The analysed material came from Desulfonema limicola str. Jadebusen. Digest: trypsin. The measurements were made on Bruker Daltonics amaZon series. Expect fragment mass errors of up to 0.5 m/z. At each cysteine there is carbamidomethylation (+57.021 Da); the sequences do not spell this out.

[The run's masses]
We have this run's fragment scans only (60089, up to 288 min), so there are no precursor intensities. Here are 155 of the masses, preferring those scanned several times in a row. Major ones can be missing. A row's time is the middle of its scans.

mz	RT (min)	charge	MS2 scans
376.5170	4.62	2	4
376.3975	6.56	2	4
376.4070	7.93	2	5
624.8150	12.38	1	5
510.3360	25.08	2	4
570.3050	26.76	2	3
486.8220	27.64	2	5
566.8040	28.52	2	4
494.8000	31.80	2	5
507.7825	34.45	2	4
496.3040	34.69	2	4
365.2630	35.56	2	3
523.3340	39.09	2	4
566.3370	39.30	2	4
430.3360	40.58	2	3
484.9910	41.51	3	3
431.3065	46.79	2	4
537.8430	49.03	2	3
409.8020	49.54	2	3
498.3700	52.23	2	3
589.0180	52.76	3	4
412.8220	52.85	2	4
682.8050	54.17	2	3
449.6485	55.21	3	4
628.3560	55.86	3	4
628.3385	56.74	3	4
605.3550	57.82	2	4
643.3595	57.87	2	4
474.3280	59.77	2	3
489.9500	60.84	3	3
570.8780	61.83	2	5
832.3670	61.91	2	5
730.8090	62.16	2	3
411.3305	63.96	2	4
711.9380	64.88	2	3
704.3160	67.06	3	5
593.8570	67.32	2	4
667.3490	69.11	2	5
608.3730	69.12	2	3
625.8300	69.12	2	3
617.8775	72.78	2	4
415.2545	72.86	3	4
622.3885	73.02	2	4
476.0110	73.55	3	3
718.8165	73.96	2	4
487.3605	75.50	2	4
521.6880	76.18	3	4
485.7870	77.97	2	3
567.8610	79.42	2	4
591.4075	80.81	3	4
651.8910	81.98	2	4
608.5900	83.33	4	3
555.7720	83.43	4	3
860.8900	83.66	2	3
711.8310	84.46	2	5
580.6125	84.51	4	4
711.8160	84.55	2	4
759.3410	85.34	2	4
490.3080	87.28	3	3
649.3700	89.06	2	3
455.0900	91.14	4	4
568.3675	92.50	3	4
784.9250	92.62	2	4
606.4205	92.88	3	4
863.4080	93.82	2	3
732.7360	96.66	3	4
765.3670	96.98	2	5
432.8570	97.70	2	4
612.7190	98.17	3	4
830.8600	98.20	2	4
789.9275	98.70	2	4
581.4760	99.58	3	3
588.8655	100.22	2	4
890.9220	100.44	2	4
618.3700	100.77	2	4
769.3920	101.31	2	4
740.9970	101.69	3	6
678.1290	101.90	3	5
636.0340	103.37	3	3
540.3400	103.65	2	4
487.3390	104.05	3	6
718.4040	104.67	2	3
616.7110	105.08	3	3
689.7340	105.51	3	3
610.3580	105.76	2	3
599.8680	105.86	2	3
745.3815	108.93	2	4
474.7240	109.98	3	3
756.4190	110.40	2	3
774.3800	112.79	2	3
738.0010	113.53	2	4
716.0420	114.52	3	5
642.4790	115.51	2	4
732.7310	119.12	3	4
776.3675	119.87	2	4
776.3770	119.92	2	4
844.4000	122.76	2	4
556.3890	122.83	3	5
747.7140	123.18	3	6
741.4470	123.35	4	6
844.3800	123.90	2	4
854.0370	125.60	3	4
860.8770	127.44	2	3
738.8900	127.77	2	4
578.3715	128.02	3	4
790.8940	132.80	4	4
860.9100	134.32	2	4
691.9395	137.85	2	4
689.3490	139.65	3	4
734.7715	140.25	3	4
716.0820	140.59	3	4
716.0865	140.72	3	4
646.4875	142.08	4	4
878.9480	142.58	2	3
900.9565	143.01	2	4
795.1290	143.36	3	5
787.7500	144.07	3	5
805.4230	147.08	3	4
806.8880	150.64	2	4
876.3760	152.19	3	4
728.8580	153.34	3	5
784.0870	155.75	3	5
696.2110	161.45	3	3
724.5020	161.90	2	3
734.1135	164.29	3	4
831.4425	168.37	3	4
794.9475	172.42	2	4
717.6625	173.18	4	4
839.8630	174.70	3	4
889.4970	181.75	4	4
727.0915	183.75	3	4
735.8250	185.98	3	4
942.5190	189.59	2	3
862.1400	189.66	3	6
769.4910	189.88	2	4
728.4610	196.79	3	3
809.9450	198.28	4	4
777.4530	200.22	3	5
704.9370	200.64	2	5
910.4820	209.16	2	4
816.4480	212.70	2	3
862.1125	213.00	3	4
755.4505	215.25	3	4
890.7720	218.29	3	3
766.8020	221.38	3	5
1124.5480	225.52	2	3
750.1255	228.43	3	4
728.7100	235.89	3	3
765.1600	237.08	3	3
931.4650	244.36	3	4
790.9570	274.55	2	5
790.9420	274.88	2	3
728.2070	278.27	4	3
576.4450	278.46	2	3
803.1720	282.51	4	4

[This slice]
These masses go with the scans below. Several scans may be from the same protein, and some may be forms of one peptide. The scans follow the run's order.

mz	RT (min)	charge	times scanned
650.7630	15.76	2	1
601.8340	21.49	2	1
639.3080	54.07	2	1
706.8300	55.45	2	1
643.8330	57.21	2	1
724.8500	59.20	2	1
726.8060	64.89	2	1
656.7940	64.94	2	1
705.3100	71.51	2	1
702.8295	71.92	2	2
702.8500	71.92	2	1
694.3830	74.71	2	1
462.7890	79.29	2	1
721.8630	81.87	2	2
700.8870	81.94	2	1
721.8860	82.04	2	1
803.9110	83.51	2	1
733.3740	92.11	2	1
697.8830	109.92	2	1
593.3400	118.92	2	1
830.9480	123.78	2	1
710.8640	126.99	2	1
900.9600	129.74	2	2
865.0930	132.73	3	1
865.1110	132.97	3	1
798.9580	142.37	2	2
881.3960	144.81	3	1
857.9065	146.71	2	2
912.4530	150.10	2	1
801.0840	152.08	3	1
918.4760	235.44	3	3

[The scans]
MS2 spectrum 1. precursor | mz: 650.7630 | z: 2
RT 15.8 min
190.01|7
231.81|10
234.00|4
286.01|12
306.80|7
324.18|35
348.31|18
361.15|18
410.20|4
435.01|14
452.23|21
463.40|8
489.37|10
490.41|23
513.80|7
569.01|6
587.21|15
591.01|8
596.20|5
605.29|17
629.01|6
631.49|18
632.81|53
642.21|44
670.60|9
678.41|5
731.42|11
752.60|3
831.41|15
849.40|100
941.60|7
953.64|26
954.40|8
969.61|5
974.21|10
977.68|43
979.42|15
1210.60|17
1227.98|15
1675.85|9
Candidates, best first: {"YCKPCEDNSK": 0.99}
Ion assignments:
m/z 324.18: b_2+
m/z 348.31: y_3+
m/z 452.23: b_3+
m/z 463.40: y_4+
m/z 489.37: y_8++
m/z 642.21: parent-H2O++
m/z 831.41: y_7-H2O+
m/z 849.40: y_7+
m/z 977.68: y_8+

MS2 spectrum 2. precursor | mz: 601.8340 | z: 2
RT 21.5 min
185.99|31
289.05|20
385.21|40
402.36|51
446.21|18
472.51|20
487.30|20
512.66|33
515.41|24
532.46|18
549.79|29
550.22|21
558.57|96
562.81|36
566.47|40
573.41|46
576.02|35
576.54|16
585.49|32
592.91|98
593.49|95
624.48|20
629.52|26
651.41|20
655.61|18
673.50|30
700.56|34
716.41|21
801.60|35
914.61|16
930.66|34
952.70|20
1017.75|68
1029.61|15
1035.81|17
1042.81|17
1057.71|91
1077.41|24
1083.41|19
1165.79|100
Candidates, best first: {"GKSETAVQINR": 0.99}
Ion assignments:
m/z 385.21: b_4-NH3+
m/z 402.36: y_3+ or b_4+
m/z 573.41: y_10++
m/z 592.91: parent-H2O++
m/z 629.52: y_5+
m/z 655.61: b_7-H2O+
m/z 673.50: b_7+
m/z 700.56: y_6+
m/z 801.60: y_7+
m/z 914.61: b_9+
m/z 930.66: y_8+
m/z 1017.75: y_9+

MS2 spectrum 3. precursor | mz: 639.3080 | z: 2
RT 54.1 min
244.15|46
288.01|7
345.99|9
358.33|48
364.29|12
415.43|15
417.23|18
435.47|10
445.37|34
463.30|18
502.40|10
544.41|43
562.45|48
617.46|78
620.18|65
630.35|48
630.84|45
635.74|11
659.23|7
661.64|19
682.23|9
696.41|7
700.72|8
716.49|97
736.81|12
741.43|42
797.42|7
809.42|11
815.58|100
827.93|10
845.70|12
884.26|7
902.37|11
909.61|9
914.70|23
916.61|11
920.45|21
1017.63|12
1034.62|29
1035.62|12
Candidates, best first: {"EYAVVVDSGNPK": 0.99}
Ion assignments:
m/z 244.15: y_2+
m/z 358.33: y_3+
m/z 364.29: b_3+
m/z 415.43: y_4+
m/z 445.37: b_4-H2O+
m/z 463.30: b_4+
m/z 502.40: y_5+
m/z 544.41: b_5-H2O+
m/z 562.45: b_5+
m/z 617.46: y_6+
m/z 630.35: parent-H2O++
m/z 716.49: y_7+
m/z 797.42: y_8-H2O+
m/z 815.58: y_8+
m/z 914.70: y_9+
m/z 920.45: b_9+
m/z 1017.63: b_10-NH3+
m/z 1034.62: b_10+
m/z 1035.62: b_10+ isotope

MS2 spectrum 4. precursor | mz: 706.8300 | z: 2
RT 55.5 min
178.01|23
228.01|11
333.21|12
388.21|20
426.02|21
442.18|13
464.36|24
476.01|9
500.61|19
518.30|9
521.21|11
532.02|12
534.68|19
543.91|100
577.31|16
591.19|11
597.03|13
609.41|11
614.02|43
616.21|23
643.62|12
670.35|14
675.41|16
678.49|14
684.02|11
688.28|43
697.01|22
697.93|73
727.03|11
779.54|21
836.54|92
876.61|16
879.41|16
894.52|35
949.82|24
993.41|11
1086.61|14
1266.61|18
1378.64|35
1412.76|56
Candidates, best first: {"YYHLGTSGGGSWK": 0.99}
Ion assignments:
m/z 333.21: y_2+
m/z 464.36: b_3+
m/z 543.91: y_11++
m/z 577.31: b_4+
m/z 591.19: y_6+
m/z 678.49: y_7+
m/z 697.93: parent-H2O++
m/z 779.54: y_8+
m/z 836.54: y_9+
m/z 879.41: b_8+
m/z 949.82: y_10+
m/z 993.41: b_10+
m/z 1086.61: y_11+
m/z 1266.61: b_12+

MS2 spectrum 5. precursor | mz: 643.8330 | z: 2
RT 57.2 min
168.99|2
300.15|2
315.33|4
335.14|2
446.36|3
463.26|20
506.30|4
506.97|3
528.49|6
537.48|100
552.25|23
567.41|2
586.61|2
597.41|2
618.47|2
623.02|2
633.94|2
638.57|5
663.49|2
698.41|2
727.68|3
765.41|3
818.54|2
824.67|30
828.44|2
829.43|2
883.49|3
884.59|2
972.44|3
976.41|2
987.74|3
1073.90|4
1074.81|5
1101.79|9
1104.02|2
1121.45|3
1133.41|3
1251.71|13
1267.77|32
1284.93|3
Candidates, best first: {"GQNYPPSLDPAK": 0.90}
Ion assignments:
m/z 300.15: b_3+
m/z 315.33: y_3+
m/z 446.36: b_4-NH3+
m/z 463.26: b_4+
m/z 824.67: y_8+
m/z 972.44: b_9+
m/z 987.74: y_9+
m/z 1101.79: y_10+

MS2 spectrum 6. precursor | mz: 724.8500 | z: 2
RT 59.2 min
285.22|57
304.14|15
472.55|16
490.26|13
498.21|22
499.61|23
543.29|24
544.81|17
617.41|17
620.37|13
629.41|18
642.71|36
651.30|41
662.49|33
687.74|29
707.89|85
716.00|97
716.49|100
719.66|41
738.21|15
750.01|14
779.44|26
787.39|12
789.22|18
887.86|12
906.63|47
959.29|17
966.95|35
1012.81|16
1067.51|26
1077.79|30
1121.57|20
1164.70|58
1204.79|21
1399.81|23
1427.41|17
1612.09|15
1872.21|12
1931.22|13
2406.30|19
Candidates, best first: {"FHSGNPFTAEDVK": 0.99}
Ion assignments:
m/z 285.22: b_2+
m/z 490.26: y_4+
m/z 543.29: b_5+
m/z 544.81: b_10++
m/z 651.30: y_12++
m/z 662.49: y_6+
m/z 716.00: parent-H2O++
m/z 787.39: b_7+
m/z 906.63: y_8+
m/z 1077.79: y_10+
m/z 1164.70: y_11+

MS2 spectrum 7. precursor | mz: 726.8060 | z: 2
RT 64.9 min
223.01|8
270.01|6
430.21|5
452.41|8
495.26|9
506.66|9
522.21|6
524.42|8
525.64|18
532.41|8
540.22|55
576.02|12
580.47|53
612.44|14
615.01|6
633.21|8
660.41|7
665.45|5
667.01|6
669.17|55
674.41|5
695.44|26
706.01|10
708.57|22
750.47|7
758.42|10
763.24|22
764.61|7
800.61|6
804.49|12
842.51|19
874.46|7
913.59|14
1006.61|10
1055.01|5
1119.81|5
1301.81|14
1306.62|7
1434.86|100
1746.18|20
Candidates, best first: {"DGMVHAFDGGQYR": 0.98}
Ion assignments:
m/z 522.21: b_5-H2O+
m/z 540.22: b_5+
m/z 580.47: y_5+
m/z 660.41: y_12-H2O++
m/z 669.17: y_12++
m/z 695.44: y_6+
m/z 758.42: b_7+
m/z 842.51: y_7+
m/z 913.59: y_8+

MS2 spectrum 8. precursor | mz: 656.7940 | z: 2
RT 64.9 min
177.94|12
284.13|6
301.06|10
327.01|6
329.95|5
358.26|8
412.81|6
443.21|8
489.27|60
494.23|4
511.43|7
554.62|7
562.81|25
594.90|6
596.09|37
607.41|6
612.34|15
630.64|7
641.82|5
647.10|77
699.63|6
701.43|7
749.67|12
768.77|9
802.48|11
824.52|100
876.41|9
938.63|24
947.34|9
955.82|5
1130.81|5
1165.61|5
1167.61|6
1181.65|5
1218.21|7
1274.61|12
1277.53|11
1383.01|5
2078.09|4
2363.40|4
Candidates, best first: {"MGWNPDTYSNK": 0.99}
Ion assignments:
m/z 358.26: b_3-NH3+
m/z 412.81: y_7++
m/z 489.27: b_4+
m/z 494.23: y_4-NH3+
m/z 511.43: y_4+
m/z 562.81: y_9++
m/z 612.34: y_5+
m/z 701.43: b_6+
m/z 802.48: b_7+
m/z 824.52: y_7+
m/z 938.63: y_8+
m/z 1181.65: y_10+

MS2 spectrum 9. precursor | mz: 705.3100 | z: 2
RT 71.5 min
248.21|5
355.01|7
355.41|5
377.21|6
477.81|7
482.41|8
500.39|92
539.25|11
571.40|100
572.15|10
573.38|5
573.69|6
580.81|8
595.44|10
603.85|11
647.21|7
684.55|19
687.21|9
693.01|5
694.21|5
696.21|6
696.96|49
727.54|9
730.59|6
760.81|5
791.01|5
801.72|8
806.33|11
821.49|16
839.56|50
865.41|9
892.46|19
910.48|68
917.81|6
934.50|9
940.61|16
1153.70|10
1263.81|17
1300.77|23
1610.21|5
Candidates, best first: {"GFECTMIAPNNR": 0.90}
Ion assignments:
m/z 482.41: y_4-H2O+
m/z 500.39: y_4+
m/z 539.25: y_9++
m/z 571.40: y_5+
m/z 595.44: b_5+
m/z 684.55: y_6+
m/z 821.49: b_7-H2O+
m/z 839.56: b_7+
m/z 892.46: b_8-H2O+
m/z 910.48: b_8+

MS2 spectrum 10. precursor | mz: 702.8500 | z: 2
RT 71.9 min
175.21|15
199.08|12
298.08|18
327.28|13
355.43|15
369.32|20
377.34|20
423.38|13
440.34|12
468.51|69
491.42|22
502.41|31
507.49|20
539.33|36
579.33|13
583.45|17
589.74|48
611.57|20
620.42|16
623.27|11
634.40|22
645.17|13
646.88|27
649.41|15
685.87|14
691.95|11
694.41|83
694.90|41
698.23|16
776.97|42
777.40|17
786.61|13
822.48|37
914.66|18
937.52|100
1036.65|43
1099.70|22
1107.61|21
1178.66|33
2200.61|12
Candidates, best first: {"ILAAVDDSENAMR": 0.99}
Ion assignments:
m/z 175.21: y_1+
m/z 369.32: b_4+
m/z 377.34: y_3+
m/z 440.34: a_5+
m/z 468.51: b_5+
m/z 491.42: y_4+
m/z 583.45: b_6+
m/z 589.74: y_11++
m/z 620.42: y_5+
m/z 822.48: y_7+
m/z 914.66: b_9+
m/z 937.52: y_8+
m/z 1036.65: y_9+
m/z 1099.70: b_11+
m/z 1107.61: y_10+
m/z 1178.66: y_11+

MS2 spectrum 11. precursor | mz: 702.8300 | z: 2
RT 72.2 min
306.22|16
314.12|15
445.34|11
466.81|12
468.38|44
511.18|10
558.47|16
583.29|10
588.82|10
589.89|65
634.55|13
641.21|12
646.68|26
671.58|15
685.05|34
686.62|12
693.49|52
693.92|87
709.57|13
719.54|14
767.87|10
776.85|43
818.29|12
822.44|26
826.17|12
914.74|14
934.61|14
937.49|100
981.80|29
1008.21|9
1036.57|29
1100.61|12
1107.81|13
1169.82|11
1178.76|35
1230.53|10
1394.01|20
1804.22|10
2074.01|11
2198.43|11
Same precursor as scan 10 and at about the same time. The peaks in common include scan 10's b_5+, b_9+, y_7+, y_8+, y_9+, y_11+ and y_11++.
Candidates, best first: {"ILAAVDDSENAMR": 0.99}
Ion assignments:
m/z 306.22: y_2+
m/z 468.38: b_5+
m/z 589.89: y_11++
m/z 646.68: y_12++
m/z 693.92: parent-H2O++
m/z 822.44: y_7+
m/z 914.74: b_9+
m/z 937.49: y_8+
m/z 1036.57: y_9+
m/z 1178.76: y_11+
m/z 1230.53: b_12+

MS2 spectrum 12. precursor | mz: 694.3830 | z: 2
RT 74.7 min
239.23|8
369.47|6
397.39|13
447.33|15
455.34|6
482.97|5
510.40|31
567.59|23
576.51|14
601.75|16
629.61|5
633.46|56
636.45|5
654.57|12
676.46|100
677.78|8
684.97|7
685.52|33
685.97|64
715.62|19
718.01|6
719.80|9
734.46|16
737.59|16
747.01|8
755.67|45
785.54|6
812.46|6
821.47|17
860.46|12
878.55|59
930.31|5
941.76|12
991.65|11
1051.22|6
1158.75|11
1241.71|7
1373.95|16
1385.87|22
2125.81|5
Candidates, best first: {"IAVLLGSTGENDAK": 0.99}
Ion assignments:
m/z 369.47: a_4+
m/z 397.39: b_4+
m/z 447.33: y_4+
m/z 510.40: b_5+
m/z 567.59: b_6+
m/z 576.51: y_5+
m/z 633.46: y_6+
m/z 636.45: b_7-H2O+
m/z 654.57: b_7+
m/z 685.52: parent-H2O++
m/z 734.46: y_7+
m/z 737.59: b_8-H2O+
m/z 755.67: b_8+
m/z 812.46: b_9+
m/z 821.47: y_8+
m/z 860.46: y_9-H2O+
m/z 878.55: y_9+
m/z 941.76: b_10+
m/z 991.65: y_10+
m/z 1241.71: b_13+

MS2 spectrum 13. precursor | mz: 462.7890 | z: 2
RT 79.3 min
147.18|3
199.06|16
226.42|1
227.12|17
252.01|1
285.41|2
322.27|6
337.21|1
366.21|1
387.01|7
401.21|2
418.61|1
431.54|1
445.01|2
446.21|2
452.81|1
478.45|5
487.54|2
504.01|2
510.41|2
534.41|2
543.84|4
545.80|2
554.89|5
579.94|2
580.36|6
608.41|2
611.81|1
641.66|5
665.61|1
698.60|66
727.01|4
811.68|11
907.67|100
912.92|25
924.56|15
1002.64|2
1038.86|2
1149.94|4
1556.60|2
Candidates, best first: {"ILGPGGIGIK": 0.95}
Ion assignments:
m/z 147.18: y_1+
m/z 199.06: a_2+
m/z 227.12: b_2+
m/z 478.45: b_6-NH3+
m/z 580.36: a_7+
m/z 641.66: y_7+
m/z 698.60: y_8+
m/z 811.68: y_9+

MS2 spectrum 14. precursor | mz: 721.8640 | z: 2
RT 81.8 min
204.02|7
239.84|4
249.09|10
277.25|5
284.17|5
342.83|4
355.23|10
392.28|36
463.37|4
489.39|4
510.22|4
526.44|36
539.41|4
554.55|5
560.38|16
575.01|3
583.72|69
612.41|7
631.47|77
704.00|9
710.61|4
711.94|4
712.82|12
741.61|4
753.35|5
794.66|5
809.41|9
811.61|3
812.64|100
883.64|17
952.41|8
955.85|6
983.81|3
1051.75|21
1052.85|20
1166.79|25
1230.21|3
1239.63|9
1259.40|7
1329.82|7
Candidates, best first: {"IYDPAAPTPELAGK": 0.99}
Ion assignments:
m/z 277.25: b_2+
m/z 392.28: b_3+
m/z 489.39: b_4+
m/z 526.44: y_11++
m/z 560.38: b_5+
m/z 575.01: y_12-H2O++
m/z 583.72: y_12++
m/z 631.47: b_6+
m/z 710.61: b_7-H2O+
m/z 712.82: parent-H2O++
m/z 794.66: y_8-H2O+
m/z 811.61: b_8-H2O+
m/z 812.64: y_8+
m/z 883.64: y_9+
m/z 1051.75: y_11+
m/z 1166.79: y_12+
m/z 1239.63: b_12+
m/z 1329.82: y_13+

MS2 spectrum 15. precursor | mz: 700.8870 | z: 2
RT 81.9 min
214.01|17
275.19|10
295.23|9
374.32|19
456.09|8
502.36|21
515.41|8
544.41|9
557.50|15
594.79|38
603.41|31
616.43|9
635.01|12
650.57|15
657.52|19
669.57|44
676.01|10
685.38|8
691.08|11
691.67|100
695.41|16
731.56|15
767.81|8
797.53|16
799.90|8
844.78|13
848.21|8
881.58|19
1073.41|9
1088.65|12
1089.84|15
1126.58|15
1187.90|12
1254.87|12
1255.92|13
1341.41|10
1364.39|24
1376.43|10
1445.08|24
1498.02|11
Candidates, best first: {"NVVDEIQTQVQK": 0.99}
Ion assignments:
m/z 214.01: b_2+
m/z 275.19: y_2+
m/z 295.23: b_3-H2O+
m/z 374.32: y_3+
m/z 502.36: y_4+
m/z 557.50: b_5+
m/z 594.79: y_10++
m/z 603.41: y_5+
m/z 635.01: y_11-H2O++
m/z 691.67: parent-H2O++
m/z 731.56: y_6+
m/z 844.78: y_7+
m/z 881.58: b_8-H2O+
m/z 1088.65: y_9+
m/z 1126.58: b_10+
m/z 1187.90: y_10+
m/z 1254.87: b_11+

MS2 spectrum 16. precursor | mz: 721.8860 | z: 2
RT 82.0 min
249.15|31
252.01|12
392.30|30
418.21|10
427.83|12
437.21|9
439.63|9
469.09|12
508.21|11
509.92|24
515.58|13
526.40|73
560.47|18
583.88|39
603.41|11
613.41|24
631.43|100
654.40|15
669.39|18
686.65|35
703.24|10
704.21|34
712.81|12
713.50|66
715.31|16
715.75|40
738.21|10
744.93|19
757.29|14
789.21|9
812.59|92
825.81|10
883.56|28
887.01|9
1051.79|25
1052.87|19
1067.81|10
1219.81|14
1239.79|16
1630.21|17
The same precursor as scan 14 and at about the same time. Shared peaks include scan 14's b_5+, b_6+, b_12+, y_8+, y_9+, y_11+, y_11++ and y_12++.
Candidates, best first: {"IYDPAAPTPELAGK": 0.90}
Ion assignments:
m/z 249.15: a_2+
m/z 392.30: b_3+
m/z 469.09: y_10-H2O++
m/z 526.40: y_11++
m/z 560.47: b_5+
m/z 583.88: y_12++
m/z 603.41: a_6+
m/z 613.41: b_6-H2O+
m/z 631.43: b_6+
m/z 712.81: parent-H2O++
m/z 715.75: y_7+
m/z 812.59: y_8+
m/z 883.56: y_9+
m/z 1051.79: y_11+
m/z 1052.87: y_11+ isotope
m/z 1239.79: b_12+

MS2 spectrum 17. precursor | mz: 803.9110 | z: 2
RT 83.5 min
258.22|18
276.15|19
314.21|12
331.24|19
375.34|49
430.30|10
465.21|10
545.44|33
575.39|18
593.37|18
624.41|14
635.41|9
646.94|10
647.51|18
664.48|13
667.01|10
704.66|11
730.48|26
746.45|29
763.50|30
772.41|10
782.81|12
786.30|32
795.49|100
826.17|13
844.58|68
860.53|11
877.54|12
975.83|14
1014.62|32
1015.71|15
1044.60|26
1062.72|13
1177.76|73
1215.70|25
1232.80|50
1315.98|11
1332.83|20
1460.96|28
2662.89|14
Candidates, best first: {"QAMVYAVNNAGIVEK": 0.99}
Ion assignments:
m/z 258.22: y_2-H2O+
m/z 276.15: y_2+
m/z 314.21: b_3-NH3+
m/z 331.24: b_3+
m/z 375.34: y_3+
m/z 430.30: b_4+
m/z 545.44: y_5+
m/z 575.39: b_5-H2O+
m/z 593.37: b_5+
m/z 647.51: b_6-NH3+
m/z 664.48: b_6+
m/z 704.66: y_13++
m/z 730.48: y_7+
m/z 746.45: b_7-NH3+
m/z 763.50: b_7+
m/z 844.58: y_8+
m/z 860.53: b_8-NH3+
m/z 877.54: b_8+
m/z 1014.62: y_10+
m/z 1015.71: y_10+ isotope
m/z 1044.60: b_10-H2O+
m/z 1062.72: b_10+
m/z 1177.76: y_11+
m/z 1215.70: b_12-NH3+
m/z 1232.80: b_12+
m/z 1460.96: b_14+

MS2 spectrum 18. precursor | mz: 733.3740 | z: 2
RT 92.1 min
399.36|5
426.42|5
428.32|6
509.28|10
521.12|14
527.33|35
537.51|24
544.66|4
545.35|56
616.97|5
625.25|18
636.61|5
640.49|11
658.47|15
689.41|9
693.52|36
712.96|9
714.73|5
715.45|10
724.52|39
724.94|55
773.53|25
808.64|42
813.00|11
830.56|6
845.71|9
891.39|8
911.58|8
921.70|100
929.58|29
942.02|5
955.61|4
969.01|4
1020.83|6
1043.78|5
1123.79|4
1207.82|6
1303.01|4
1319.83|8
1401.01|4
Candidates, best first: {"TDQTVIDGVNYIK": 0.99}
Ion assignments:
m/z 428.32: b_4-H2O+
m/z 527.33: b_5-H2O+
m/z 537.51: y_4+
m/z 545.35: b_5+
m/z 636.61: y_5+
m/z 640.49: b_6-H2O+
m/z 658.47: b_6+
m/z 693.52: y_6+
m/z 724.52: parent-H2O++
m/z 773.53: b_7+
m/z 808.64: y_7+
m/z 830.56: b_8+
m/z 911.58: b_9-H2O+
m/z 921.70: y_8+
m/z 929.58: b_9+
m/z 1020.83: y_9+
m/z 1043.78: b_10+
m/z 1319.83: b_12+

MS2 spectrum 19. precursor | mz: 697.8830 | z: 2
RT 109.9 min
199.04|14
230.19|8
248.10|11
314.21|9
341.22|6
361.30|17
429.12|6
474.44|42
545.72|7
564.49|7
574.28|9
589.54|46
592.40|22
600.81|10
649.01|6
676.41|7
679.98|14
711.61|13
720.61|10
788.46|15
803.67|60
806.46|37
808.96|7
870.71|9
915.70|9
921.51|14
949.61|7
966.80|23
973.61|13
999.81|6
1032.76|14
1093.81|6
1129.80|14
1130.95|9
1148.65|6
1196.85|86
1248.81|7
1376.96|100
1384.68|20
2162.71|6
Candidates, best first: {"VVDDYTIDIITK": 0.99}
Ion assignments:
m/z 199.04: b_2+
m/z 230.19: y_2-H2O+
m/z 248.10: y_2+
m/z 314.21: b_3+
m/z 361.30: y_3+
m/z 429.12: b_4+
m/z 474.44: y_4+
m/z 564.49: a_5+
m/z 574.28: b_5-H2O+
m/z 589.54: y_5+
m/z 592.40: b_5+
m/z 676.41: b_6-NH3+
m/z 788.46: b_7-H2O+
m/z 803.67: y_7+
m/z 806.46: b_7+
m/z 921.51: b_8+
m/z 949.61: y_8-NH3+
m/z 966.80: y_8+
m/z 1129.80: b_10-H2O+
m/z 1130.95: b_10-H2O+ isotope
m/z 1196.85: y_10+
m/z 1248.81: b_11+

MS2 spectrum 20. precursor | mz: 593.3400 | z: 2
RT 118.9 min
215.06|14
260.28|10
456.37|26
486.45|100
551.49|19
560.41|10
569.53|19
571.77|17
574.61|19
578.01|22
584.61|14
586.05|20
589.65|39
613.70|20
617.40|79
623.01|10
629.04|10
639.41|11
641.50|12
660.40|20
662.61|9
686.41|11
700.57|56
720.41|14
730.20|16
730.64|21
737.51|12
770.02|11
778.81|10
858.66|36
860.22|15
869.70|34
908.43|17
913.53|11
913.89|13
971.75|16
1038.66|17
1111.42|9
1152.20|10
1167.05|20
Candidates, best first: {"TLIQIMPEIK": 0.99}
Ion assignments:
m/z 215.06: b_2+
m/z 260.28: y_2+
m/z 456.37: b_4+
m/z 486.45: y_4+
m/z 551.49: b_5-H2O+
m/z 569.53: b_5+
m/z 584.61: parent-H2O++
m/z 617.40: y_5+
m/z 700.57: b_6+
m/z 730.64: y_6+
m/z 858.66: y_7+
m/z 971.75: y_8+

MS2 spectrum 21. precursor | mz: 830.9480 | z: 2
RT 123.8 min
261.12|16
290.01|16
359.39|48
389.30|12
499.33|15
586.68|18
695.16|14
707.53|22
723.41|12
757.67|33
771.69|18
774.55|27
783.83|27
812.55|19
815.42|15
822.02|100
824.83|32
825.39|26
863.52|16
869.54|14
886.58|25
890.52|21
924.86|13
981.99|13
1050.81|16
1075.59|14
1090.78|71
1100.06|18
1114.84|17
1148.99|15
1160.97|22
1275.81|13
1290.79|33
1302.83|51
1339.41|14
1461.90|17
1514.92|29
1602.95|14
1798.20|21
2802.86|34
Candidates, best first: {"ASLVEAGFDNANIVIK": 0.99}
Ion assignments:
m/z 359.39: y_3+
m/z 586.68: y_5+
m/z 771.69: y_7+
m/z 822.02: parent-H2O++
m/z 869.54: y_8-NH3+
m/z 886.58: y_8+
m/z 890.52: b_9+
m/z 1075.59: b_11+
m/z 1090.78: y_10+
m/z 1290.79: y_12+
m/z 1302.83: b_13+
m/z 1514.92: b_15+

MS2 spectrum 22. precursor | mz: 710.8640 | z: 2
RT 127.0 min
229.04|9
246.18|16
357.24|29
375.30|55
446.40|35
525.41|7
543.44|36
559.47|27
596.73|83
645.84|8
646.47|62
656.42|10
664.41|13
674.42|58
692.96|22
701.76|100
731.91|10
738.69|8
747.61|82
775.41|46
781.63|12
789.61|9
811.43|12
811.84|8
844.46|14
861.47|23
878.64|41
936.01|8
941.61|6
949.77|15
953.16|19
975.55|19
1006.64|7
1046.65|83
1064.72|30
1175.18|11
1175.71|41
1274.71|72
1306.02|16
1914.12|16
Candidates, best first: {"DLQDAMTSLAEVK": 0.99}
Ion assignments:
m/z 246.18: y_2+
m/z 357.24: b_3+
m/z 375.30: y_3+
m/z 446.40: y_4+
m/z 525.41: b_5-H2O+
m/z 543.44: b_5+
m/z 559.47: y_5+
m/z 596.73: y_11++
m/z 646.47: y_6+
m/z 656.42: b_6-H2O+
m/z 674.42: b_6+
m/z 701.76: parent-H2O++
m/z 747.61: y_7+
m/z 775.41: b_7+
m/z 844.46: b_8-H2O+
m/z 878.64: y_8+
m/z 949.77: y_9+
m/z 975.55: b_9+
m/z 1046.65: b_10+
m/z 1064.72: y_10+
m/z 1175.71: b_11+
m/z 1274.71: b_12+

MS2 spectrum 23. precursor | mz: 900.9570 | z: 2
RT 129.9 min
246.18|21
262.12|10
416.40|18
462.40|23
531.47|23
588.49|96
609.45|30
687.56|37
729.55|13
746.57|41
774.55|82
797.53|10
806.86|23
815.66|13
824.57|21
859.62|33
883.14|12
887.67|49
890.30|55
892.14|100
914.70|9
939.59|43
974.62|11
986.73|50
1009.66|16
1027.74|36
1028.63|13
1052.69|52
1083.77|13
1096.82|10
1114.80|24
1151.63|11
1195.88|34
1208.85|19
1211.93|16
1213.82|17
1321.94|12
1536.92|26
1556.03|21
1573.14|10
Candidates, best first: {"NAYQIGVLDSQFSLSR with an M+3 precursor": 0.99}
Ion assignments:
m/z 262.12: y_2+
m/z 462.40: y_4+
m/z 609.45: y_5+
m/z 729.55: b_7-NH3+
m/z 746.57: b_7+
m/z 824.57: y_7+
m/z 859.62: b_8+
m/z 890.30: parent-H2O++
m/z 939.59: y_8+
m/z 974.62: b_9+
m/z 1052.69: y_9+
m/z 1151.63: y_10+
m/z 1208.85: y_11+
m/z 1321.94: y_12+
m/z 1536.92: b_14+

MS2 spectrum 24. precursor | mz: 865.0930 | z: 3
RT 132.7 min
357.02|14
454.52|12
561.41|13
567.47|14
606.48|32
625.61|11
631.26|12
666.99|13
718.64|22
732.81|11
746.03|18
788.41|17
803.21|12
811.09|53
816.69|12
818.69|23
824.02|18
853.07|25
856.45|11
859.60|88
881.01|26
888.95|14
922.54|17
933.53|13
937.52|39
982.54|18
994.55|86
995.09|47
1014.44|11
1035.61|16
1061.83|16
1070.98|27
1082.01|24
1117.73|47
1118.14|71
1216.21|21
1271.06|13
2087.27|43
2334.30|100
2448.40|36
Candidates, best first: {"YPVFVNINASGGILNTDNHLSGYK": 0.99}
Ion assignments:
m/z 454.52: y_4+
m/z 567.47: y_5+
m/z 606.48: b_5+
m/z 625.61: y_18+++
m/z 666.99: b_13++
m/z 788.41: y_15++
m/z 811.09: y_23+++
m/z 816.69: b_7-NH3+
m/z 818.69: y_7+
m/z 824.02: y_16++
m/z 859.60: parent-H2O+++
m/z 881.01: y_17++
m/z 888.95: b_17++
m/z 933.53: y_8+
m/z 937.52: y_18++
m/z 994.55: y_19++
m/z 1014.44: b_19++
m/z 1061.83: b_20-H2O++
m/z 1070.98: b_20++
m/z 1117.73: y_21++
m/z 2087.27: y_20+

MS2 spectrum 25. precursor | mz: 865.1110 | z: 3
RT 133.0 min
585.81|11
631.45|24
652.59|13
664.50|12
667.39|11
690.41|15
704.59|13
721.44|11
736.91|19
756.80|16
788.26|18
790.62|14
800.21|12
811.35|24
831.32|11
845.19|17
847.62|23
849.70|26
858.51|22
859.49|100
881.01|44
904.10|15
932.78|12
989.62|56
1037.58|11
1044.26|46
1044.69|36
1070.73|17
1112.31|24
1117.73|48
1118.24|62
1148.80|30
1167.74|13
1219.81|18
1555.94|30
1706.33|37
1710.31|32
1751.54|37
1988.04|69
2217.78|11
Same precursor as scan 24 and at about the same time. Recurring here: that scan's b_20++, y_17++ and y_21++.
Candidates, best first: {"YPVFVNINASGGILNTDNHLSGYK": 0.90}
Ion assignments:
m/z 631.45: y_11++
m/z 704.59: y_6+
m/z 831.32: b_16++
m/z 859.49: parent-H2O+++
m/z 881.01: y_17++
m/z 1044.26: y_20++
m/z 1070.73: b_20++
m/z 1117.73: y_21++
m/z 1148.80: y_10+
m/z 1219.81: b_12+
m/z 1988.04: y_19+

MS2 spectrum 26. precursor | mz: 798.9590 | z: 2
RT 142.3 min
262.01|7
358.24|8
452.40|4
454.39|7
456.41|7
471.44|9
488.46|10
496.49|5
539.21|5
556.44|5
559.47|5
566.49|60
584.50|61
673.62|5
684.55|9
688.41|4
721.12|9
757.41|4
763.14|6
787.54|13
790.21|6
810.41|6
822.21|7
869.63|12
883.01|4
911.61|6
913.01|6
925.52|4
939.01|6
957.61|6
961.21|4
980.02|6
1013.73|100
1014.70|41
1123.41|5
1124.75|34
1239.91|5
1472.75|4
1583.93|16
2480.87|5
Candidates, best first: {"TGAQLLPEDLALLSR": 0.99}
Ion assignments:
m/z 262.01: y_2+
m/z 358.24: b_4+
m/z 454.39: b_5-NH3+
m/z 471.44: b_5+
m/z 488.46: y_4+
m/z 556.44: a_6+
m/z 559.47: y_5+
m/z 566.49: b_6-H2O+
m/z 584.50: b_6+
m/z 684.55: y_12++
m/z 787.54: y_7+
m/z 790.21: parent-H2O++
m/z 810.41: b_8+
m/z 925.52: b_9+
m/z 1013.73: y_9+
m/z 1014.70: y_9+ isotope
m/z 1239.91: y_11+

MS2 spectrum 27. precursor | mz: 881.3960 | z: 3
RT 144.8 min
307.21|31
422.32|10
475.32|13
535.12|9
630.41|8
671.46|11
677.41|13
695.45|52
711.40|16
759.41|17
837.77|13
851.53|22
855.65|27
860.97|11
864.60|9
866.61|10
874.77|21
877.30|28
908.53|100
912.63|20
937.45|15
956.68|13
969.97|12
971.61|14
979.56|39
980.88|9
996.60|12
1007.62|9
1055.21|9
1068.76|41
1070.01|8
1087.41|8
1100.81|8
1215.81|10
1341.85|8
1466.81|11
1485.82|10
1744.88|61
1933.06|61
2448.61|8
Candidates, best first: {"IELLSDLAGGVCLDCKSICECTE": 0.90}
Ion assignments:
m/z 535.12: b_11++
m/z 671.46: b_6+
m/z 837.77: y_13++
m/z 855.65: b_8+
m/z 912.63: b_9+
m/z 1068.76: b_11+
m/z 1087.41: y_19++
m/z 1341.85: b_13+
m/z 1744.88: b_16+

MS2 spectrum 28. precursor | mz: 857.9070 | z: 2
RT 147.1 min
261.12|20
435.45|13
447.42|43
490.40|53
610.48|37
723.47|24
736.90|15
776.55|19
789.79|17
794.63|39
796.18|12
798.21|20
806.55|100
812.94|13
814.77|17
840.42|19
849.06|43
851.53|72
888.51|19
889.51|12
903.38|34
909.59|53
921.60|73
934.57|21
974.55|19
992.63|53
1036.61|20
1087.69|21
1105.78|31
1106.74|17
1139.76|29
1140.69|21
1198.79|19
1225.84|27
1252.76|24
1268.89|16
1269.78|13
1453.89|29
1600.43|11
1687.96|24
Candidates, best first: {"LEGYLFADPVYWNK": 0.99}
Ion assignments:
m/z 261.12: y_2+
m/z 435.45: a_4+
m/z 447.42: y_3+
m/z 610.48: y_4+
m/z 723.47: b_6+
m/z 736.90: y_12++
m/z 776.55: b_7-H2O+
m/z 794.63: b_7+
m/z 806.55: y_6+
m/z 849.06: parent-H2O++
m/z 909.59: b_8+
m/z 921.60: y_7+
m/z 974.55: y_8-H2O+
m/z 992.63: y_8+
m/z 1087.69: b_10-H2O+
m/z 1105.78: b_10+
m/z 1106.74: b_10+ isotope
m/z 1139.76: y_9+
m/z 1140.69: y_9+ isotope
m/z 1252.76: y_10+
m/z 1268.89: b_11+
m/z 1269.78: b_11+ isotope

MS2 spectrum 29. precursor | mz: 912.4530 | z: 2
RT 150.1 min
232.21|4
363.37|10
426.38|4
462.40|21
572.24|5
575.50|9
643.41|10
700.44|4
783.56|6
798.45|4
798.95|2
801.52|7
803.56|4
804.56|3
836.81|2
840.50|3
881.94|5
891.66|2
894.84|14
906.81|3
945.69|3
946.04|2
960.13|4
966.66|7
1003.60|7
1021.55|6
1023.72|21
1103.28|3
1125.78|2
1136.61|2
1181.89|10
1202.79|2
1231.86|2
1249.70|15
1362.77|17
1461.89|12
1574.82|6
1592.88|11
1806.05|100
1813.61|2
Candidates, best first: {"DIVDEAGTGYDIIVMGR": 0.99}
Ion assignments:
m/z 232.21: y_2+
m/z 363.37: y_3+
m/z 426.38: b_4-NH3+
m/z 462.40: y_4+
m/z 575.50: y_5+
m/z 643.41: b_6+
m/z 700.44: b_7+
m/z 783.56: b_8-H2O+
m/z 798.45: y_15++
m/z 801.52: b_8+
m/z 803.56: y_7+
m/z 840.50: b_9-H2O+
m/z 966.66: y_8+
m/z 1003.60: b_10-H2O+
m/z 1021.55: b_10+
m/z 1023.72: y_9+
m/z 1136.61: b_11+
m/z 1181.89: y_11+
m/z 1249.70: b_12+
m/z 1362.77: b_13+
m/z 1461.89: b_14+
m/z 1574.82: b_15-H2O+
m/z 1592.88: b_15+

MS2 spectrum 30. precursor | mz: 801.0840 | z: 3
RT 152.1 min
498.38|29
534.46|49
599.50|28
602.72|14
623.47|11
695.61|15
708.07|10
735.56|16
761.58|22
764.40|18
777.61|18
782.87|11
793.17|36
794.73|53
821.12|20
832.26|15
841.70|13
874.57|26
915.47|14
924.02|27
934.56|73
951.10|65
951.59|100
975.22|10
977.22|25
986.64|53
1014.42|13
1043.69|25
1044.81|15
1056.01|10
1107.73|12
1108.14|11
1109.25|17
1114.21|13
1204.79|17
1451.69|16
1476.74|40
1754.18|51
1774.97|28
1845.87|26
Candidates, best first: {"VKEYAEQENIPILLNIPFDR": 0.90}
Ion assignments:
m/z 534.46: y_4+
m/z 599.50: y_10++
m/z 602.72: b_10++
m/z 708.07: b_12++
m/z 761.58: y_6+
m/z 764.40: b_13++
m/z 777.61: y_13++
m/z 821.12: b_14++
m/z 841.70: y_14++
m/z 874.57: y_7+
m/z 934.56: b_16++
m/z 1014.42: y_17-H2O++
m/z 1114.21: b_19++
m/z 1204.79: b_10+

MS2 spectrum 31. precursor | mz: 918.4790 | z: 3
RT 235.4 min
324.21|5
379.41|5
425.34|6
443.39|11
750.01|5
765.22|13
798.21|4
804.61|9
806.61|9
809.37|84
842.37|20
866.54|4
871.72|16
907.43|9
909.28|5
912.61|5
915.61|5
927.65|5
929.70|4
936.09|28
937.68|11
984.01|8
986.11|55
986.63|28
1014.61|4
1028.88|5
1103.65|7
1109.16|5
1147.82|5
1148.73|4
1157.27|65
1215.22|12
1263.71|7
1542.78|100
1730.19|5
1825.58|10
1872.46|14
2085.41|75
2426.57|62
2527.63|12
Candidates, best first: {"EVVDPEDVEMLQDLIVAAVNDALKK": 0.90}
Ion assignments:
m/z 425.34: b_4-H2O+
m/z 443.39: b_4+
m/z 798.21: b_14-H2O++
m/z 866.54: b_8-NH3+
m/z 871.72: y_16++
m/z 929.70: y_9+
m/z 936.09: y_17++
m/z 984.01: b_18++
m/z 1028.88: y_10+
m/z 2085.41: y_19+
m/z 2426.57: y_22+

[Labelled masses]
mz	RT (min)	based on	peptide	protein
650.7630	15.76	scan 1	YCKPCEDNSK	PilC beta-propeller domain-containing protein (A0A975BDJ5)
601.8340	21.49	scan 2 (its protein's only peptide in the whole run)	GKSETAVQINR	4Fe-4S dicluster domain-containing protein (A0A975GH29) (rests on one peptide)
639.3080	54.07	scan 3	EYAVVVDSGNPK	Terpenoid cyclase domain-containing protein (A0A975GID3)
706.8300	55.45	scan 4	YYHLGTSGGGSWK	PilC beta-propeller domain-containing protein (A0A975BDJ5)
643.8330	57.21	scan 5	GQNYPPSLDPAK	potD
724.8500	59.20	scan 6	FHSGNPFTAEDVK	Extracellular solute-binding protein, family 5 (A0A975BEN9)
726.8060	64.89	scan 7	DGMVHAFDGGQYR	PilC beta-propeller domain-containing protein (A0A975BDJ5)
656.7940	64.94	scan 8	MGWNPDTYSNK	PilC beta-propeller domain-containing protein (A0A975BDJ5)
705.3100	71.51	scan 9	GFECTMIAPNNR	Extracellular solute-binding protein, family 5 (A0A975BEN9)
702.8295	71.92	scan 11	ILAAVDDSENAMR	Universal stress protein, UspA-like (A0A975BCA1)
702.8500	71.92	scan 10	ILAAVDDSENAMR	Universal stress protein, UspA-like (A0A975BCA1)
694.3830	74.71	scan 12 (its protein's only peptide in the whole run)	IAVLLGSTGENDAK	Extracellular solute-binding protein, family 3 (A0A975GHP0) (rests on one peptide)
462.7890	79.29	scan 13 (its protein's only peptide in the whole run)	ILGPGGIGIK	Uncharacterized protein (A0A975BDL5) (rests on one peptide)
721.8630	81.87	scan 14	IYDPAAPTPELAGK	PilC beta-propeller domain-containing protein (A0A975BDJ5)
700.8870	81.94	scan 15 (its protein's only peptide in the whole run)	NVVDEIQTQVQK	Methyl-accepting chemotaxis receptor protein (A0A975GE76) (rests on one peptide)
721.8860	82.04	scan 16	IYDPAAPTPELAGK	PilC beta-propeller domain-containing protein (A0A975BDJ5)
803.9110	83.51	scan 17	QAMVYAVNNAGIVEK	Extracellular solute-binding protein, family 5 (A0A975BEN9)
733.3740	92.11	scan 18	TDQTVIDGVNYIK	Terpenoid cyclase domain-containing protein (A0A975GID3)
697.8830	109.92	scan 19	VVDDYTIDIITK	Extracellular solute-binding protein, family 5 (A0A975BEN9)
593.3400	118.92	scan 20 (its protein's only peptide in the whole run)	TLIQIMPEIK	hypB (rests on one peptide)
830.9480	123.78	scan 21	ASLVEAGFDNANIVIK	Universal stress protein, UspA-like (A0A975BCA1)
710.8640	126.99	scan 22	DLQDAMTSLAEVK	PspA/IM30 family protein (A0A975B7Z3)
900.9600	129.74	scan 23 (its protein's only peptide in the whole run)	NAYQIGVLDSQFSLSR with an M+3 precursor	Uncharacterized protein (A0A975GGM2) (rests on one peptide)
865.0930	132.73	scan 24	YPVFVNINASGGILNTDNHLSGYK	PilC beta-propeller domain-containing protein (A0A975BDJ5)
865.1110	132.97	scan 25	YPVFVNINASGGILNTDNHLSGYK	PilC beta-propeller domain-containing protein (A0A975BDJ5)
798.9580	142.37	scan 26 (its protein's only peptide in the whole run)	TGAQLLPEDLALLSR	dapA (rests on one peptide)
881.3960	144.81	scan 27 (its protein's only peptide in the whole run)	IELLSDLAGGVCLDCKSICECTE	Uncharacterized protein (A0A975GGM2) (rests on one peptide)
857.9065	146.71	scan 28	LEGYLFADPVYWNK	potD
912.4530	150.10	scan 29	DIVDEAGTGYDIIVMGR	Universal stress protein, UspA-like (A0A975BCA1)
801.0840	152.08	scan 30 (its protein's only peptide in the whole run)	VKEYAEQENIPILLNIPFDR	CobQ/CobB/MinD/ParA nucleotide binding domain-containing protein (A0A975BCZ2) (rests on one peptide)
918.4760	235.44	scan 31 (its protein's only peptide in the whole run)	EVVDPEDVEMLQDLIVAAVNDALKK	Nucleoid-associated protein dnl_55800 (A0A975BDI5) (rests on one peptide)

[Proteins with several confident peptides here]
- Scans 1, 4, 7, 8, 14, 16, 24 and 25: 6 peptides of PilC beta-propeller domain-containing protein (dnl_55950, A0A975BDJ5). These scans cover residues 193-216, 289-299, 320-329, 375-387, 649-662 and 917-929 of its 1373 residues.
- Scans 3 and 18: 2 peptides of Terpenoid cyclase domain-containing protein (dnl_46020, A0A975GID3). These scans cover residues 173-184 and 650-662 of its 1185 residues.
- Scans 5 and 28: 2 peptides of ABC-type spermidine/putrescine transport system, periplasmic substrate-binding protein (potD, A0A975B3A7). These scans cover residues 328-339 and 358-371 of its 387 residues.
- Scans 6, 9, 17 and 19: 4 peptides of Extracellular solute-binding protein, family 5 (dnl_63590, A0A975BEN9). These scans cover residues 100-112, 136-147, 300-314 and 359-370 of its 524 residues.
- Scans 10, 11, 21 and 29: 3 peptides of Universal stress protein, UspA-like (dnl_53580, A0A975BCA1). These scans cover residues 5-17, 83-98 and 109-125 of its 156 residues.
- Scans 23 and 27: 2 peptides of Uncharacterized protein (dnl_27010, A0A975GGM2). These scans cover residues 308-323 and 348-370 of its 504 residues.